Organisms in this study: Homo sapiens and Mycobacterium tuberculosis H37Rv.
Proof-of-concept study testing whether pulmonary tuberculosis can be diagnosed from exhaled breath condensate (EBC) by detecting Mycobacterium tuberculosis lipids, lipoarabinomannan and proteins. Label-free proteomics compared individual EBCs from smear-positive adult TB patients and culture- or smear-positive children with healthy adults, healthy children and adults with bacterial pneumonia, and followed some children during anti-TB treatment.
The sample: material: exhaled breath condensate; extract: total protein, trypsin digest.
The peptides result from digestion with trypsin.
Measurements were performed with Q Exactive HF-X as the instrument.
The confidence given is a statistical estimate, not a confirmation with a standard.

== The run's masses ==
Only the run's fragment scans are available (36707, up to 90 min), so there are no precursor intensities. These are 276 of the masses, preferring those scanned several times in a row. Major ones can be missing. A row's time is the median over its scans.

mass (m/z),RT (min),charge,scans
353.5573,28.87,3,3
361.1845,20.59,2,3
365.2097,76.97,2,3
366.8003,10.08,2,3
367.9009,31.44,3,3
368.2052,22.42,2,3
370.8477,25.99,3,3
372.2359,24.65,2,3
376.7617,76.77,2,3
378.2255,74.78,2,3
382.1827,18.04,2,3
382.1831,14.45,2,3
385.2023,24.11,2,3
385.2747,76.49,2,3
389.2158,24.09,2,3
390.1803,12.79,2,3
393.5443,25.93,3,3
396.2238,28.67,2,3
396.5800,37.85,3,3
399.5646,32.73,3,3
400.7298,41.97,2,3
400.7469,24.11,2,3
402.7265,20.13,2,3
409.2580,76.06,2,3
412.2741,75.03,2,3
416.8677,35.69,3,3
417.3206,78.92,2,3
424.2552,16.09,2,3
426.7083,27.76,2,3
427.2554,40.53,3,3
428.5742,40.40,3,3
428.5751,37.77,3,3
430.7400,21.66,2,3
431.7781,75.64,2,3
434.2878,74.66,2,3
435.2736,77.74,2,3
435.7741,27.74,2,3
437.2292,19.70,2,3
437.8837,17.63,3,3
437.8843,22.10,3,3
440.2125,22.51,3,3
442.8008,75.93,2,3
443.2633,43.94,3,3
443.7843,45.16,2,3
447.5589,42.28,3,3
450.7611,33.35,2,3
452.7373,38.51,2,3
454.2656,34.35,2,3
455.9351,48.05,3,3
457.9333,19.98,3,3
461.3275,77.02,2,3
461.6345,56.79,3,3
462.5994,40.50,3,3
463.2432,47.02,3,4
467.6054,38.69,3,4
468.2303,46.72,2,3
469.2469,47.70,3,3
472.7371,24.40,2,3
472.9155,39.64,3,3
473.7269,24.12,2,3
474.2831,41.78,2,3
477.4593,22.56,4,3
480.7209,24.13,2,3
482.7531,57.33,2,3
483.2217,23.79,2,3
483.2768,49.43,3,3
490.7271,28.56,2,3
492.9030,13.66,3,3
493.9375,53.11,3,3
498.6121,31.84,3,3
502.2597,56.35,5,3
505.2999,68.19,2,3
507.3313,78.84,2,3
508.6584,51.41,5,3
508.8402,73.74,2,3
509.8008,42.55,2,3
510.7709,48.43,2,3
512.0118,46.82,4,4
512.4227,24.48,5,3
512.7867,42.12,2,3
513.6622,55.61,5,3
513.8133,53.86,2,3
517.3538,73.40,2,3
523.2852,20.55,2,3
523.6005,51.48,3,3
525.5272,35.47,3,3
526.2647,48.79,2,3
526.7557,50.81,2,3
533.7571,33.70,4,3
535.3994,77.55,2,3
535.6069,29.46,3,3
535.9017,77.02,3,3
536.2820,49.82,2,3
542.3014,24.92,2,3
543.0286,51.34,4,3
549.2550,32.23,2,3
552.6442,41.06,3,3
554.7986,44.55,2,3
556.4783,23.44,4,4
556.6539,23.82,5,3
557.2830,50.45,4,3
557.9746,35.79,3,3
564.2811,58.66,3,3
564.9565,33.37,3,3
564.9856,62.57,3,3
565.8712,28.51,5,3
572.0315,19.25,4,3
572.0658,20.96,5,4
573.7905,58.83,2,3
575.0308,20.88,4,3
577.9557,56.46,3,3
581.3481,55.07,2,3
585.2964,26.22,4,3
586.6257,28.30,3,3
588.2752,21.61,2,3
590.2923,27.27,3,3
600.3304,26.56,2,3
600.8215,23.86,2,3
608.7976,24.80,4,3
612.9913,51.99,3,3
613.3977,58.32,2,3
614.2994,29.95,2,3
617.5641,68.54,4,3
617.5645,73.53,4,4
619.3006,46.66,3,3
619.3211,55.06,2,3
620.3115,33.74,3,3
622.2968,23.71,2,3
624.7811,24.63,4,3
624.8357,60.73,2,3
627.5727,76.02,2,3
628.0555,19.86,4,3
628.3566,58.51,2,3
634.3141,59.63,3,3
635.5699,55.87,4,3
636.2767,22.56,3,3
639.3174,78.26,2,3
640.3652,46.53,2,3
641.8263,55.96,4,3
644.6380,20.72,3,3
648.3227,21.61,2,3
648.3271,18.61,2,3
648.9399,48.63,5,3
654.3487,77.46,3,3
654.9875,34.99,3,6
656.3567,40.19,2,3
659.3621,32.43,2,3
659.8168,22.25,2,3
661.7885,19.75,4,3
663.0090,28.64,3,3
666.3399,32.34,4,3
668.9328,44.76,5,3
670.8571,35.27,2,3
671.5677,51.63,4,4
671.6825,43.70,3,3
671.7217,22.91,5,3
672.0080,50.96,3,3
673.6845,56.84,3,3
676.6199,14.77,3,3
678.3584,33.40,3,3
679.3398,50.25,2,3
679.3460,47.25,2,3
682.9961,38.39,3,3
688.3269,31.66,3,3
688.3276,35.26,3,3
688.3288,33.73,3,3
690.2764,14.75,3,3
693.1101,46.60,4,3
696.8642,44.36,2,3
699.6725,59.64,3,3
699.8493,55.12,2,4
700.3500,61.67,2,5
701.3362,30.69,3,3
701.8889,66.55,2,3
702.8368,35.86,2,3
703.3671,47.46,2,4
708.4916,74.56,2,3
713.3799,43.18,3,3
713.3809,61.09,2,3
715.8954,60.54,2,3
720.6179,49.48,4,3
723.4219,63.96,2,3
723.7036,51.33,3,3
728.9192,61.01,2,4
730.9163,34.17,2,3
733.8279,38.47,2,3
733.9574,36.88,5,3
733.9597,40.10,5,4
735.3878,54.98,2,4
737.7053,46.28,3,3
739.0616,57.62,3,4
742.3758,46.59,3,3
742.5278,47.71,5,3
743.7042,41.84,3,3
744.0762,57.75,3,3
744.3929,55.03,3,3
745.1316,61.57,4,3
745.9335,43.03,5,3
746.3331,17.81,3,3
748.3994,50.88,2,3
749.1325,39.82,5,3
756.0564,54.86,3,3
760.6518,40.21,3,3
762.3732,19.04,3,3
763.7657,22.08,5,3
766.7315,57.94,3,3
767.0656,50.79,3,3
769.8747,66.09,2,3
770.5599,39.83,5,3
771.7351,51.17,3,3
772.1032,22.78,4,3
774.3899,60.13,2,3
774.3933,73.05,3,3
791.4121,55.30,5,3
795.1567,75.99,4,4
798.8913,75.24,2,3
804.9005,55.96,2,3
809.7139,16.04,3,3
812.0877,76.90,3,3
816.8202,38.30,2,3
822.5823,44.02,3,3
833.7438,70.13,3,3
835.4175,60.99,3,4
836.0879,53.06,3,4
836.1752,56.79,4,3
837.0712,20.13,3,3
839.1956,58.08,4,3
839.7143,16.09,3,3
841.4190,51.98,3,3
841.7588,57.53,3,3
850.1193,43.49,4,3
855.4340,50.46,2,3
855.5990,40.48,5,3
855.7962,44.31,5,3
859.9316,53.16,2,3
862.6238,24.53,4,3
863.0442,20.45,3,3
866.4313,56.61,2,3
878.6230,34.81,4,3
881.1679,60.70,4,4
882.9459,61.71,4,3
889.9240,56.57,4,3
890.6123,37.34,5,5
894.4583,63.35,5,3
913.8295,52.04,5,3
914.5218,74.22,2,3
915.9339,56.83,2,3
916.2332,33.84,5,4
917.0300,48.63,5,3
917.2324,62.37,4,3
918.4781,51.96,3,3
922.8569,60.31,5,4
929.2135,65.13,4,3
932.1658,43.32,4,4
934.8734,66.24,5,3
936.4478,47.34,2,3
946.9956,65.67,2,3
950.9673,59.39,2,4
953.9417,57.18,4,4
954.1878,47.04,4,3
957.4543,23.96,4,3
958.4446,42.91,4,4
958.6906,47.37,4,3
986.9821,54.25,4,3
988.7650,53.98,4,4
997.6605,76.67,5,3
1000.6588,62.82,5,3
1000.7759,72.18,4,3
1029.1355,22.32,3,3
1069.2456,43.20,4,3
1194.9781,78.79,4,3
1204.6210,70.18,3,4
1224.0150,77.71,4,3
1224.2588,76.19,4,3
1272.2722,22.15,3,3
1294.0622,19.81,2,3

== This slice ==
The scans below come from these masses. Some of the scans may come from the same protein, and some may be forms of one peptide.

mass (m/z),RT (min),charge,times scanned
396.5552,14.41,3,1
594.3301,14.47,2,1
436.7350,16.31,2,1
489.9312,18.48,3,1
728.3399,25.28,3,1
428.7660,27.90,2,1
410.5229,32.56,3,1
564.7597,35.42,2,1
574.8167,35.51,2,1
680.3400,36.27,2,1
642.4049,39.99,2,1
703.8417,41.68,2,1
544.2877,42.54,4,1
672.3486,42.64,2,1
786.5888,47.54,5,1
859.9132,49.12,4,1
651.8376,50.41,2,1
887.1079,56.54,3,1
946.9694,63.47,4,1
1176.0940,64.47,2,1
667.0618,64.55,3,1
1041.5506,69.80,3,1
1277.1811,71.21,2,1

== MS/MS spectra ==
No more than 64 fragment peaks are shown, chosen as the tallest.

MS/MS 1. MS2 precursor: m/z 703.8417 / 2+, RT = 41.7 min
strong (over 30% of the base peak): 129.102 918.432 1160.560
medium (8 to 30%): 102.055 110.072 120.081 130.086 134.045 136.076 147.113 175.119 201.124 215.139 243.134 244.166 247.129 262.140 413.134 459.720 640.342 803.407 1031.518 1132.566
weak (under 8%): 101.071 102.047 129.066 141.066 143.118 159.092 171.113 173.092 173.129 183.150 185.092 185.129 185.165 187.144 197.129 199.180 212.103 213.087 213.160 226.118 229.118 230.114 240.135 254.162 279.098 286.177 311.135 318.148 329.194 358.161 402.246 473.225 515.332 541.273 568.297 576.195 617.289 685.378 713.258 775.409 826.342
Fragment assignments: y1 134.045, y2 247.129, b2 254.162, b5 541.273, b6 640.342, b7 803.407, b8 918.432, b8^2 459.720, b9 1031.518, b10 1160.560, y2-18 229.118, y3-18 358.161, a7 775.409, a10 1132.566, int. IE-28 215.139, int. IE 243.134, int. YD 279.098, immonium E 102.055, immonium Y 136.076
Candidate sequences:
1. RPTGEVYDIEID	99%

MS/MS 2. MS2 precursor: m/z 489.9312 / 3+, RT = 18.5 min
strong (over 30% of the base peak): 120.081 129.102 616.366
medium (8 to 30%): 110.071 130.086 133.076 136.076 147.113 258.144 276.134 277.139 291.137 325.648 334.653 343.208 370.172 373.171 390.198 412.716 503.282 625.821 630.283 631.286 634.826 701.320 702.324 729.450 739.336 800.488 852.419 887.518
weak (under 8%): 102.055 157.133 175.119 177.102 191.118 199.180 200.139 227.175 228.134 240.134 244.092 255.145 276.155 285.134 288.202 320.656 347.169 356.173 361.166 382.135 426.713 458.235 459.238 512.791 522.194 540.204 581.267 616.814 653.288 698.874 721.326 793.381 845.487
Fragment assignments: y1 147.113, y2 276.155, y3 390.198, y4 503.282, y5 616.366, y6 729.450, y7 800.488, y8 887.518, y9^2 512.791, y11^2 634.826, y12^2 698.874, b2 200.139, b5 581.267, b5^2 291.137, b6^2 334.653, b7 739.336, b7^2 370.172, b8 852.419, b8^2 426.713, y1-18 129.102, y1-17 130.086, y2-18 258.144, y3-17 373.171, y11-18^2 625.821, b6-18^2 325.648, b7-18 721.326, b7-18^2 361.166, int. IL-28 199.180, int. IL 227.175, int. LN 228.134, int. NE 244.092, int. EDH 382.135, immonium E 102.055, immonium H 110.071
Candidate sequences:
1. AKEDHSAILLNEK	99%

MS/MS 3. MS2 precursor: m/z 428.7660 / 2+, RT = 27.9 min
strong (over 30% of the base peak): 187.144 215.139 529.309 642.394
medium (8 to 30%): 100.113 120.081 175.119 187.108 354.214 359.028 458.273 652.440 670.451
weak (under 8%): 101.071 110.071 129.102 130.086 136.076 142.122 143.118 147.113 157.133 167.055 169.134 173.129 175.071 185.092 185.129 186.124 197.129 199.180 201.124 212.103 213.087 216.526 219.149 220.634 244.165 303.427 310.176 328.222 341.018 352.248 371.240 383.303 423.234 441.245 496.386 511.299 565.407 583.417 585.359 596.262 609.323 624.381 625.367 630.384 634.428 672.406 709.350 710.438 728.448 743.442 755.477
Fragment assignments: y1 175.119, y3 371.240, y4 458.273, y5 529.309, y6 642.394, y7 755.477, b2 215.139, b3 328.222, y3-17 354.214, y4-17 441.245, y4-18^2 220.634, y5-18 511.299, y6-18 624.381, y6-17 625.367, b2-18 197.129, a2 187.144, int. LA-28 157.133, int. SP 185.092, int. LA 185.129
Candidate sequences:
1. TLLASPVR	99%

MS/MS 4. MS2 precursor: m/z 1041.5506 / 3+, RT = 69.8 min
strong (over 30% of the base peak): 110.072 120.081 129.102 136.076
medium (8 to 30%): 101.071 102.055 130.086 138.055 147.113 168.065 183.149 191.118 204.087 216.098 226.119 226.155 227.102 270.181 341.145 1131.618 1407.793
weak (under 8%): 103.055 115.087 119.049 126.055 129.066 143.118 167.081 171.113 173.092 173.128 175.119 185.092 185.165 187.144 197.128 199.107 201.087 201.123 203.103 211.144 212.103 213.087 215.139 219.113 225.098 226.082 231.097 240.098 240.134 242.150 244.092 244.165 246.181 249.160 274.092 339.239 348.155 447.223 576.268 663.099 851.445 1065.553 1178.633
Fragment assignments: no ion series assigned
Candidate sequences: none found

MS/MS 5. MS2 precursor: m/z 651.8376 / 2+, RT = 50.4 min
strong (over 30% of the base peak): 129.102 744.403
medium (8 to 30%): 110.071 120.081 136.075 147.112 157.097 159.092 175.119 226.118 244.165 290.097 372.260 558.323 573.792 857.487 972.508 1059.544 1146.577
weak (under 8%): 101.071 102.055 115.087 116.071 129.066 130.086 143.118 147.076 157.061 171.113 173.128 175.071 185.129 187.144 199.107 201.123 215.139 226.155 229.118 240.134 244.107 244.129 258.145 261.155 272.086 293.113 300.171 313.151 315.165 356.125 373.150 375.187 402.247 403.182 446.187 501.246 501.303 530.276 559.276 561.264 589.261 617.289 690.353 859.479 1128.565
Fragment assignments: y1 147.112, y2 244.165, y3 372.260, y4 501.303, y5 558.323, y6 744.403, y7 857.487, y8 972.508, y9 1059.544, y9^2 530.276, y10 1146.577, y10^2 573.792, b2 157.097, b3 244.129, b5 446.187, b6 559.276, y1-17 130.086, y2-18 226.155, y10-18 1128.565, b3-18 226.118, b4-18 313.151, a2 129.102, int. SS-28 147.076, int. SS-18 157.061, int. SS 175.071, int. DL-28 201.123, int. DL 229.118, int. EK-18 240.134, int. WG 244.107, int. EK 258.145, int. SSD-18 272.086, int. SSD 290.097, int. LW 300.171, int. GEK 315.165, int. WGE 373.150, int. SSDL 403.182, int. WGEK 501.246, immonium E 102.055, immonium W 159.092
Candidate sequences:
1. GVSSDLWGEKPK	99%

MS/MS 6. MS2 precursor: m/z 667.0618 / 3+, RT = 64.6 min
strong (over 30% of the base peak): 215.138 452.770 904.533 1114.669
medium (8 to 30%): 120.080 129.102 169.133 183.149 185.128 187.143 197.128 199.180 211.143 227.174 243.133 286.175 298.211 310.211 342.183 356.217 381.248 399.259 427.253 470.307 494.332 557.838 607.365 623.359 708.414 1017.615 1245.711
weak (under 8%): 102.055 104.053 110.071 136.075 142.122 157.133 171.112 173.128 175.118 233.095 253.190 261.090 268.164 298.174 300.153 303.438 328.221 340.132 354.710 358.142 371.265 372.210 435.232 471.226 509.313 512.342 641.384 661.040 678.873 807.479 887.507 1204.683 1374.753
Fragment assignments: y1 175.118, y4 470.307, y5 607.365, y6 708.414, y6^2 354.710, y7 807.479, y8 904.533, y8^2 452.770, y9 1017.615, y9^2 509.313, y10 1114.669, y10^2 557.838, y11 1245.711, y11^2 623.359, y12 1374.753, b2 215.138, b3 328.221, b4 399.259, b5 512.342, y8-17 887.507, y12-18^2 678.873, b2-18 197.128, b3-18 310.211, b4-18 381.248, b5-18 494.332, a2 187.143, a4 371.265, int. IA-28 157.133, int. PL-28 183.149, int. IA 185.128, int. LL-28 199.180, int. PL 211.143, int. LL 227.174, int. EM-28 233.095, int. LE 243.133, int. EM 261.090, int. TIA-18 268.164, int. TIA 286.175, int. PVT 298.174, int. IAL 298.211, int. EMP-18 340.132, int. MPL 342.183, int. LLE 356.217, int. EMP 358.142, int. ALLE 427.253, int. PVTH 435.232, int. LEMP 471.226, immonium E 102.055, immonium M 104.053, immonium H 110.071
Candidate sequences:
1. ITIALLEMPLPVTHPVVR	99%

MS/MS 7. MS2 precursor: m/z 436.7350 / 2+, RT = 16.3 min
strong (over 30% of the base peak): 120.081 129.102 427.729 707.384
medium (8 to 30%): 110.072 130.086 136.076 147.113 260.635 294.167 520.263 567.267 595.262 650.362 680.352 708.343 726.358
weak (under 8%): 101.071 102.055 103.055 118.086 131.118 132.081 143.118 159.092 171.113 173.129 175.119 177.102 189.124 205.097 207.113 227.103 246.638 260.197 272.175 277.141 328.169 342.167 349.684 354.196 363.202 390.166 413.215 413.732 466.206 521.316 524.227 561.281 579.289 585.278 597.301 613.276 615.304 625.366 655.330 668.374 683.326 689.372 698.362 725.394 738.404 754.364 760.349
Fragment assignments: y1 147.113, y2 260.197, b5 613.276, b6 726.358, y1-18 129.102, y1-17 130.086, b4-18 524.227, b5-18 595.262, b6-18 708.343, a5 585.278, a6 698.362, precursor-18^2 427.729, immonium E 102.055, immonium H 110.072
Candidate sequences:
1. KEHM[Oxidation]ALK	35%
2. KEHM[Oxidation]AIK	35%
3. EKHM[Oxidation]ALK	5%
4. other	25%

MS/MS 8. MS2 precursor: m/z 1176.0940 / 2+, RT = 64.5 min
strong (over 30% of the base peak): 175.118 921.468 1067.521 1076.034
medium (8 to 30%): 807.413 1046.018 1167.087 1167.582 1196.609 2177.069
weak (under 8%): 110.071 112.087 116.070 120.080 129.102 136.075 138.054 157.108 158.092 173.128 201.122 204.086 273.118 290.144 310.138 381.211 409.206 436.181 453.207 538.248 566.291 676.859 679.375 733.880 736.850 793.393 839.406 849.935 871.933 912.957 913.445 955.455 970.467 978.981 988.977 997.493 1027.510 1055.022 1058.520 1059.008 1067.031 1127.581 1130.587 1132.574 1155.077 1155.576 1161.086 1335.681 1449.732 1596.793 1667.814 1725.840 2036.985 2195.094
Fragment assignments: y1 175.118, y2 290.144, y3 453.207, y4 566.291, y5 679.375, y6 839.406, y9 1196.609, y10^2 676.859, y11^2 733.880, y12^2 807.413, y13^2 871.933, y14^2 921.468, y15^2 978.981, y16^2 1027.510, y17^2 1076.034, y18^2 1132.574, b2 201.122, b10 1155.576, b18 2177.069, y1-18 157.108, y1-17 158.092, y2-17 273.118, y3-17 436.181, y10-17 1335.681, y11-17 1449.732, y12-17 1596.793, y13-17 1725.840, y14-17^2 912.957, y15-17^2 970.467, y16-17 2036.985, y17-18^2 1067.031, y17-17^2 1067.521, a2 173.128, a10 1127.581, precursor-18^2 1167.087, precursor-17^2 1167.582, int. PPD 310.138, int. PPDV 409.206, int. PPDVE 538.248, immonium R-17 112.087, immonium F 120.080, immonium Y 136.075
Candidate sequences:
1. SLPPDVEFNRPFLC[Carbamidomethyl]ILYDR	99%

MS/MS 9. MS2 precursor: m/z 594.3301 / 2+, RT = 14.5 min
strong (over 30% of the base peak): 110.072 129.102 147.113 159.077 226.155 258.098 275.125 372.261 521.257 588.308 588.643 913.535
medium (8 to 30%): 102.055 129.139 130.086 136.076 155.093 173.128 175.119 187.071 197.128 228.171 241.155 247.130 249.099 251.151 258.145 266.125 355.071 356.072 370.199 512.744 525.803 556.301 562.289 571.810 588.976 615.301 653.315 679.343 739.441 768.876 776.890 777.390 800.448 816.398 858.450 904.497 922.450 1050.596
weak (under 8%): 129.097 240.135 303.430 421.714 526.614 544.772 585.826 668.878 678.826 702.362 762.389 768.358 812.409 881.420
Fragment assignments: y1 147.113, y3 372.261, y7 800.448, y8 913.535, y9 1050.596, y9^2 525.803, b2 275.125, b7 816.398, y1-18 129.102, y1-17 130.086, b3-18 370.199, a2 247.130, immonium E 102.055, immonium H 110.072
Candidate sequences:
1. HHLGLEEPKK	99%

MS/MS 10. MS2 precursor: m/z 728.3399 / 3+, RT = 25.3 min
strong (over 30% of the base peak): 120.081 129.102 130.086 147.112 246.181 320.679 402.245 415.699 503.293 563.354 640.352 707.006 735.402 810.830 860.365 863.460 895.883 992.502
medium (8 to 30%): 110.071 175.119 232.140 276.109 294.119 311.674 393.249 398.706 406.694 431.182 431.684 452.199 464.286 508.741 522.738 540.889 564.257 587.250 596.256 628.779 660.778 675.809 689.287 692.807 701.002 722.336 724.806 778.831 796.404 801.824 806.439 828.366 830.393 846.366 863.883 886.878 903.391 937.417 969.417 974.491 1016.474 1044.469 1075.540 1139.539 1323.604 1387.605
Fragment assignments: y1 147.112, y7 846.366, y8 903.391, y8^2 452.199, y9 1016.474, y9^2 508.741, y1-18 129.102, y1-17 130.086, y7-18 828.366, immonium H 110.071
Candidate sequences:
1. KSKDATTETDSLGSSLHC[Carbamidomethyl]DK via the M+3 peak	85%
2. other	15%

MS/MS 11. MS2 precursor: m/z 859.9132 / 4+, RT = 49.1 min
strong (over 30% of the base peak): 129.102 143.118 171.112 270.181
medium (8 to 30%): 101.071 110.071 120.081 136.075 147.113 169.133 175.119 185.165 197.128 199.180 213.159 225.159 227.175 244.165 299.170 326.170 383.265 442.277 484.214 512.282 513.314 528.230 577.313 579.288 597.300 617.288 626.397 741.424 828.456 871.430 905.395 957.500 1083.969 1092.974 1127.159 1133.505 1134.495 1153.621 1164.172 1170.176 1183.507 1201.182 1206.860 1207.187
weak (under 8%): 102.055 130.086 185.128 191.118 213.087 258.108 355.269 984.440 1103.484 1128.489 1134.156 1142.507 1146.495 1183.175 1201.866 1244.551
Fragment assignments: y1 175.119, y4 442.277, y5 513.314, y6 626.397, y7 741.424, y8 828.456, y9 957.500, y11 1153.621, y11^2 577.313, b5 484.214, b6 597.300, b20^2 1092.974, b21^2 1142.507, b6-18 579.288, b20-18^2 1083.969, b21-18^2 1133.505, int. PVE 326.170, int. PVESD 528.230, immonium Q 101.071, immonium E 102.055, immonium H 110.071, immonium F 120.081
Candidate sequences:
1. SGTHTLPVEQGDMQGH[Carbamidomethyl]FSMSVPVESDIAPVAR	25%
2. SGTHTLPVE[Carbamidomethyl]QGDMQGHFSMSVPVESDIAPVAR	5%
3. other	70%
The peaks do not settle the modification site.

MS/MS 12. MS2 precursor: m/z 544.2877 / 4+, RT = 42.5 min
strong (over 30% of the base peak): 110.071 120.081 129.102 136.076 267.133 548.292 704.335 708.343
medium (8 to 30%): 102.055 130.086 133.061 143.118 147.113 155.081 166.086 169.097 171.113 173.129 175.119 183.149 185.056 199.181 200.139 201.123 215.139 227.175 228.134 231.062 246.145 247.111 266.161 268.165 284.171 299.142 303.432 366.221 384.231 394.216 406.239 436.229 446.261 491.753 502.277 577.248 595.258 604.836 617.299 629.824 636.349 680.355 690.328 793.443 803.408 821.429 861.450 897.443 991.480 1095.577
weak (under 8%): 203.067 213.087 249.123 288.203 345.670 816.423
Fragment assignments: y1 147.113, y2 284.171, y4 502.277, y5 617.299, y6 704.335, y7 803.408, y16^2 897.443, y18^4 491.753, b3 268.165, b11 1095.577, b11^2 548.292, b12^2 604.836, y1-18 129.102, y1-17 130.086, y2-18 266.161, a2 183.149, int. GI-28 143.118, int. PG 155.081, int. GI 171.113, int. SD-18 185.056, int. SD 203.067, immonium E 102.055, immonium H 110.071, immonium F 120.081, immonium Y 136.076
Candidate sequences:
1. LPGIVAEGRSDLYVSDAFHK	99%

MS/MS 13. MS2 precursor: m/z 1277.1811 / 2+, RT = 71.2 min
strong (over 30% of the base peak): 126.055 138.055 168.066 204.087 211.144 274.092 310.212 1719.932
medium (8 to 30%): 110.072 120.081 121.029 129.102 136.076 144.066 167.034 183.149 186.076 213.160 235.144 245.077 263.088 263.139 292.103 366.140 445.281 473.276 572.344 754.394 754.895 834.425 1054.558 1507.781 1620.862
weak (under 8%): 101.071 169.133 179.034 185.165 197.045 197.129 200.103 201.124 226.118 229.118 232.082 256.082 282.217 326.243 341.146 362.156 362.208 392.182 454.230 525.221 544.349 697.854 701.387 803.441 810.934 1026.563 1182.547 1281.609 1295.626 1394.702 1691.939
Fragment assignments: y2 263.088, y3 362.156, y4 525.221, y7 834.425, b2 213.160, b3 326.243, b9 1054.558, b13 1507.781, b13^2 754.394, b14 1620.862, b14^2 810.934, b15 1719.932, y2-18 245.077, a2 185.165, a9 1026.563, a15 1691.939, int. LVP 310.212, int. VYV 362.208, int. YVE 392.182, int. PLNE 454.230, int. PLVY 473.276, int. PLVYV 572.344, int. PLVYVE 701.387, immonium H 110.072, immonium F 120.081, immonium Y 136.076, b13^2 iso1 754.895
Candidate sequences:
1. IVLLDESFHPLNELVPLVYVED	90%

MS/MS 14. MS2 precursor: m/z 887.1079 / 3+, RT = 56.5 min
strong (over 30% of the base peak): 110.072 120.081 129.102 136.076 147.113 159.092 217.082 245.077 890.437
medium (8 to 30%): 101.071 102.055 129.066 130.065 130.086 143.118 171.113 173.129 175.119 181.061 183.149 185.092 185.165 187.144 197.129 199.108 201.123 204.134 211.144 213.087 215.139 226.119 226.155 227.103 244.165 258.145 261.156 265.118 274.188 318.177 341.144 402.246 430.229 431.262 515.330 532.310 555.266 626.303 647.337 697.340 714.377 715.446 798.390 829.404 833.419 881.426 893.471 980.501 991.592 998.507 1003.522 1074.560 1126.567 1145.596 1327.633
Fragment assignments: y1 147.113, y2 261.156, y3 318.177, y4 431.262, y5 532.310, y6 647.337, y7 833.419, y8 890.437, y9 1003.522, y10 1074.560, y11 1145.596, b5 555.266, b6 626.303, b7 697.340, b8 798.390, b10 998.507, b11 1126.567, b14 1327.633, y1-18 129.102, y1-17 130.086, y5-17^2 258.145, b9-18 881.426, b10-18 980.501, int. LG-28 143.118, int. LG 171.113, int. TV-28 173.129, int. TL-28 187.144, int. TL-18 197.129, int. TV 201.123, int. TL 215.139, int. DT 217.082, int. TTVQ 430.229, immonium Q 101.071, immonium H 110.072, immonium F 120.081, immonium W 159.092
Candidate sequences:
1. AQFHAAATTVQGSGWAALGWDTLGNK via the M+1 peak	99%

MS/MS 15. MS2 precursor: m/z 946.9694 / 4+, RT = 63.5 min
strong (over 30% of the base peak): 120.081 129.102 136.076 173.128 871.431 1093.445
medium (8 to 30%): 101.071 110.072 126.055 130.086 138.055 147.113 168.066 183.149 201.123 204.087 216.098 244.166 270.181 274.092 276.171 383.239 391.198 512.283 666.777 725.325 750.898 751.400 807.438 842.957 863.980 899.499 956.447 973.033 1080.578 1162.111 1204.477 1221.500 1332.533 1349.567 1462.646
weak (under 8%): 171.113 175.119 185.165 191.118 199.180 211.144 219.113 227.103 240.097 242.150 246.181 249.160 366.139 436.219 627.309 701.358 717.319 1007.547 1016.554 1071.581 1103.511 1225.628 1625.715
Fragment assignments: y1 147.113, y2 246.181, y3 383.239, y4 512.283, y5 627.309, y7 871.431, y7^2 436.219, y8 1093.445, y9 1221.500, y10 1349.567, y11 1462.646, y12 1625.715, b2 276.171, b3 391.198, b8 956.447, b9 1103.511, b12^2 701.358, b13^2 750.898, b14^2 807.438, b15^2 863.980, b16^2 899.499, b17^2 973.033, b18^2 1016.554, b19^2 1080.578, b20^2 1162.111, y1-18 129.102, y1-17 130.086, y9-17 1204.477, y10-17 1332.533, y10-17^2 666.777, b18-18^2 1007.547, b19-18^2 1071.581, int. LG 171.113, int. AF-28 191.118, int. SQ 216.098, int. AF 219.113, int. LQ 242.150, int. GLV 270.181, int. PFDEHV 725.325, immonium Q 101.071, immonium H 110.072, immonium F 120.081, immonium Y 136.076, b13^2 iso1 751.400
Candidate sequences:
1. FKDLGEEHFKGLVLIAFSQYLQQC[Cysteinyl]PFDEHVK	90%

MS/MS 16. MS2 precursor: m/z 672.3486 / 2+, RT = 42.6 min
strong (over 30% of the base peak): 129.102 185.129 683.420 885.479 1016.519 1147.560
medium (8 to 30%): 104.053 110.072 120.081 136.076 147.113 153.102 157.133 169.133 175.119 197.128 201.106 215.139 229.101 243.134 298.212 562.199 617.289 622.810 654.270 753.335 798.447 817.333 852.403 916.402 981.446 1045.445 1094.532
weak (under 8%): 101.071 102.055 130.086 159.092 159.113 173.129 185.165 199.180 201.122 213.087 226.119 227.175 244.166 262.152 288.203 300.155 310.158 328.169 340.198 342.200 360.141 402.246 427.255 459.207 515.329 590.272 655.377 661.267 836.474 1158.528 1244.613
Fragment assignments: y1 175.119, y2 288.203, y6 683.420, y7 798.447, y8 885.479, y9 1016.519, y10 1147.560, y11 1244.613, y11^2 622.810, b2 197.128, b3 328.169, b4 459.207, b6 661.267, b3-18 310.158, a2 169.133, int. PMM 360.141, int. PMMSD 562.199, immonium Q 101.071, immonium M 104.053
Candidate sequences:
1. VPMMSDPQAVLR	90%

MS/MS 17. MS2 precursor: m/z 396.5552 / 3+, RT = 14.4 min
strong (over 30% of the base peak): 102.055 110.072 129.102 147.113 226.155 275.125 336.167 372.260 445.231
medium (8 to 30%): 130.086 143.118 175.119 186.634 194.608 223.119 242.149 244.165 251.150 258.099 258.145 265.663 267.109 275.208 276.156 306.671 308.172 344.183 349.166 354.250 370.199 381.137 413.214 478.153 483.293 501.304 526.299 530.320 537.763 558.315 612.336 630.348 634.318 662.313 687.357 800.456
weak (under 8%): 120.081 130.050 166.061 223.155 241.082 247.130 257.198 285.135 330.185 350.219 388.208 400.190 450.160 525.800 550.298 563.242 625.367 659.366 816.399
The same neutral mass as scan 9, at another charge and at about the same time. Recurring here: scan 9's b2, b7, y1, y3, y7 and y9^2.
Fragment assignments: y1 147.113, y2 275.208, y3 372.260, y3^2 186.634, y4 501.304, y5 630.348, y7 800.456, y9^2 525.800, b2 275.125, b3 388.208, b3^2 194.608, b4 445.231, b4^2 223.119, b5 558.315, b6 687.357, b6^2 344.183, b7 816.399, y1-18 129.102, y1-17 130.086, y2-18 257.198, y3-18 354.250, y4-18 483.293, y4-18^2 242.149, y5-18 612.336, y5-18^2 306.671, b3-18 370.199, a2 247.130, a5 530.320, a6 659.366, int. HL-28 223.155, int. PK 226.155, int. HL 251.150, int. HLG 308.172, immonium E 102.055, immonium H 110.072
Candidate sequences:
1. HHLGLEEPKK	99%

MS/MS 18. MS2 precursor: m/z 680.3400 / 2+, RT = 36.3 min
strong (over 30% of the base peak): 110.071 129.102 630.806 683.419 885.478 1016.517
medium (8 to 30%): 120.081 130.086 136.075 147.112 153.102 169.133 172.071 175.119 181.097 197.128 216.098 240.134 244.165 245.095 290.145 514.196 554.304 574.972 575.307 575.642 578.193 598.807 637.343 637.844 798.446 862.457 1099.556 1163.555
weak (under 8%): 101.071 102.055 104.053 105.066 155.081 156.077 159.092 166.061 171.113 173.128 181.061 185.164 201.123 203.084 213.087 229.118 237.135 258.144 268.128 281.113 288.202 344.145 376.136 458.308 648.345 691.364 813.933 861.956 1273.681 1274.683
Compared with scan 16, this peptide measures about 15.98 Da heavier. The peaks in common include scan 16's b2, y1, y2, y6, y7, y8 and y9. Moved by the same mass, divided by the ion's charge: scan 16's y10 to 1163.555, y11^2 to 630.806.
Fragment assignments: y1 175.119, y2 288.202, y4 458.308, y6 683.419, y7 798.446, y8 885.478, y9 1016.517, y10 1163.555, y11^2 630.806, b2 197.128, y10-64 1099.556, y11-64^2 598.807, a2 169.133, precursor-64^2 648.345, int. PM[Oxidation]M 376.136, int. PM[Oxidation]MSD 578.193, immonium Q 101.071, immonium M 104.053
Candidate sequences:
1. VPM[Oxidation]MSDPQAVLR	98%

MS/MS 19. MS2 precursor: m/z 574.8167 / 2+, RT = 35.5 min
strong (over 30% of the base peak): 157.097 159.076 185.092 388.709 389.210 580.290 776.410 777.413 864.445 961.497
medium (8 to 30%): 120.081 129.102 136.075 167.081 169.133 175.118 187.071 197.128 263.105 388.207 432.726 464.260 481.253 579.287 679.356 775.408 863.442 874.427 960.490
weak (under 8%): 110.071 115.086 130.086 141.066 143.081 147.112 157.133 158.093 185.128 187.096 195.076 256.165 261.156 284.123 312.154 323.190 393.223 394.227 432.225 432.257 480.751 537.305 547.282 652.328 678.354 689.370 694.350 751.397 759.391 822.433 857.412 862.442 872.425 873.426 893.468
Fragment assignments: y1 147.112, y2 261.156, y4 537.305, y5 652.328, y6 751.397, y7 822.433, y8 893.468, b2 143.081, b3 256.165, y1-18 129.102, y1-17 130.086, a2 115.086, immonium Y 136.075
Candidate sequences:
1. AALAAVDYINK	90%

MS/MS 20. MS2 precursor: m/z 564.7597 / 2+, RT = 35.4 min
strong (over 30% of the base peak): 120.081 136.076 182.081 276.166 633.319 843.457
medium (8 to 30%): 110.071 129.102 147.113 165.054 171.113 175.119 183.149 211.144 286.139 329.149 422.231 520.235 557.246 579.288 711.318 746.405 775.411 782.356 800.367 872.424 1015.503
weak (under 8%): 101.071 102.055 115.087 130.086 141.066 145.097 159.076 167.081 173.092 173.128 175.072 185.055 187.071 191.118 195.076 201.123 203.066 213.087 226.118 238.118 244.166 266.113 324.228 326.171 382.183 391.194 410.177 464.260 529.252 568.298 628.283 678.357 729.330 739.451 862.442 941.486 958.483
Fragment assignments: y1 182.081, y2 329.149, b4 410.177, b5 557.246, b6 628.283, b7 729.330, b8 800.367, y9-18^2 520.235, b7-18 711.318, b8-18 782.356, a4 382.183, a5 529.252, int. FATA 391.194, immonium H 110.071, immonium F 120.081, immonium Y 136.076
Candidate sequences:
1. ANSHFATAFY	98%

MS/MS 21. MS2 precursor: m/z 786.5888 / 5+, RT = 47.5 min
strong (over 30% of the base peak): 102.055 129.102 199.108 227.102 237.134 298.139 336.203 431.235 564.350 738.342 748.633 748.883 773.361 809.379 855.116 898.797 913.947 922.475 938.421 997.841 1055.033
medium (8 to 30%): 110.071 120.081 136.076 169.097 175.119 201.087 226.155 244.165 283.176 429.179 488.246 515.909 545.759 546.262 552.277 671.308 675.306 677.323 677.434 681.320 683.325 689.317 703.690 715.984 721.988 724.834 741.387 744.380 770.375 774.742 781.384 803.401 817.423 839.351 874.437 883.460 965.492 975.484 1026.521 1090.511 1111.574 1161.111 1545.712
Fragment assignments: y1 175.119, y4 431.235, y5 546.262, y6 675.306, y7 803.401, y8 874.437, y9 975.484, y9^2 488.246, y10 1090.511, y10^2 545.759, y13^2 689.317, y14^2 724.834, y15 1545.712, y15^2 773.361, y15^3 515.909, y18^2 913.947, y20^2 1026.521, y21^2 1055.033, y21^3 703.690, y22^2 1111.574, y22^3 741.387, y23^2 1161.111, y24^3 817.423, y25^3 855.116, y26^3 898.797, y27^3 922.475, y28^3 965.492, y29^3 997.841, b2 237.134, b3 336.203, b5 552.277, b6 681.320, b7 738.342, b8 809.379, b9 938.421, a8 781.384, int. PA 169.097, int. EP-28 199.108, int. AE 201.087, int. PK 226.155, int. EP 227.102, int. GPK 283.176, int. AEP 298.139, int. PEAM 429.179, int. PEAMLE 671.308, immonium E 102.055, immonium H 110.071
Candidate sequences:
1. VHVSEEGAEPEAMLEVLGPKPALPAGTEDTAKEDAANR	99%

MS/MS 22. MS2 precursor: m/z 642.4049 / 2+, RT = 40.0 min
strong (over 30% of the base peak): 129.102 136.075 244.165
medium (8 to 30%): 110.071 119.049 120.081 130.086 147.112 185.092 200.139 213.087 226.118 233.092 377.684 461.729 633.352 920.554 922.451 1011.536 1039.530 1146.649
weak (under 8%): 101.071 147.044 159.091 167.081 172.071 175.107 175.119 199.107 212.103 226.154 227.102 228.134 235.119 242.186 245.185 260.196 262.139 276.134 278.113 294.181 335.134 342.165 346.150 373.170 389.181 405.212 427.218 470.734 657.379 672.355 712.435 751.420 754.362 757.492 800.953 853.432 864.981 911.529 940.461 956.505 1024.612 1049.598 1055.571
Fragment assignments: y1 147.112, y2 260.196, b2 226.154, b8 911.529, b9 1024.612, y1-18 129.102, y1-17 130.086, y2-18 242.186
Candidate sequences:
1. KPDITKVELLK	60%
2. TIDRKSPLILK	15%
3. other	25%
More than one sequence is compatible with the scan.

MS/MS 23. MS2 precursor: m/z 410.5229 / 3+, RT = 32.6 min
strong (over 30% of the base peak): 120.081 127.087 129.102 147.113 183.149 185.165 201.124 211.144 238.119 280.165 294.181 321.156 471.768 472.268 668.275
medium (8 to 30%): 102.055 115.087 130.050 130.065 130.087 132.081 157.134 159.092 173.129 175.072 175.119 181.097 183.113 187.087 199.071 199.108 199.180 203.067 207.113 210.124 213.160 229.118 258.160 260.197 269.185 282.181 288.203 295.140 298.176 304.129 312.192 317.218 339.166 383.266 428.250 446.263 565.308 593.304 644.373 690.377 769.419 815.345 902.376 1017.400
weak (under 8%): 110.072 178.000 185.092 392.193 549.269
Fragment assignments: y1 147.113, y2 260.197, y3 317.218, y4 446.263, y5 668.275, y6 815.345, y7 902.376, y8 1017.400, b2 213.160, y1-18 129.102, y1-17 130.087, y4-18 428.250, a2 185.165, immonium E 102.055, immonium F 120.081
Candidate sequences:
1. VLDSFC[Cysteinyl]EGLK	90%

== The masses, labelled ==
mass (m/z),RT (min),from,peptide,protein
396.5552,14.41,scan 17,HHLGLEEPKK,IGFBP2
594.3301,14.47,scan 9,HHLGLEEPKK,IGFBP2
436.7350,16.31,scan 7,KEHM[Oxidation]ALK (only a guess),"CHST3, if the peptide is right"
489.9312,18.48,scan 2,AKEDHSAILLNEK,sodB
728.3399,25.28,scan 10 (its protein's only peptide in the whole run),KSKDATTETDSLGSSLHC[Carbamidomethyl]DK via the M+3 peak,FSIP2 (rests on one peptide)
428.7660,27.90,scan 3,TLLASPVR,-
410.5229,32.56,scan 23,VLDSFC[Cysteinyl]EGLK,-
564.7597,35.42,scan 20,ANSHFATAFY,-
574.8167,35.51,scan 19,AALAAVDYINK,-
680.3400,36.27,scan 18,VPM[Oxidation]MSDPQAVLR,-
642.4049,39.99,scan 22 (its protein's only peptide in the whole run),KPDITKVELLK (uncertain),"FSIP2, if the peptide is right (rests on one peptide)"
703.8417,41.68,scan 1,RPTGEVYDIEID,-
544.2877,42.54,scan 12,LPGIVAEGRSDLYVSDAFHK,-
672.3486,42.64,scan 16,VPMMSDPQAVLR,-
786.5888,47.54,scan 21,VHVSEEGAEPEAMLEVLGPKPALPAGTEDTAKEDAANR,-
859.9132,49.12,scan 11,SGTHTLPVEQGDMQGH[Carbamidomethyl]FSMSVPVESDIAPVAR (only a guess),-
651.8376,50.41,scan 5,GVSSDLWGEKPK,-
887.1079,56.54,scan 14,AQFHAAATTVQGSGWAALGWDTLGNK via the M+1 peak,sodB
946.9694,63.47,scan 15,FKDLGEEHFKGLVLIAFSQYLQQC[Cysteinyl]PFDEHVK,-
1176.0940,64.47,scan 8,SLPPDVEFNRPFLC[Carbamidomethyl]ILYDR,-
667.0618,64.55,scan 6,ITIALLEMPLPVTHPVVR,-
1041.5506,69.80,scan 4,unknown,-
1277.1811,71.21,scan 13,IVLLDESFHPLNELVPLVYVED,-

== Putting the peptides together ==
- Scans 2 and 14: 2 peptides of Superoxide dismutase [Fe] (sodB, P9WGE7, Mycobacterium tuberculosis). These scans cover residues 52-64 and 111-136 of its 207 residues.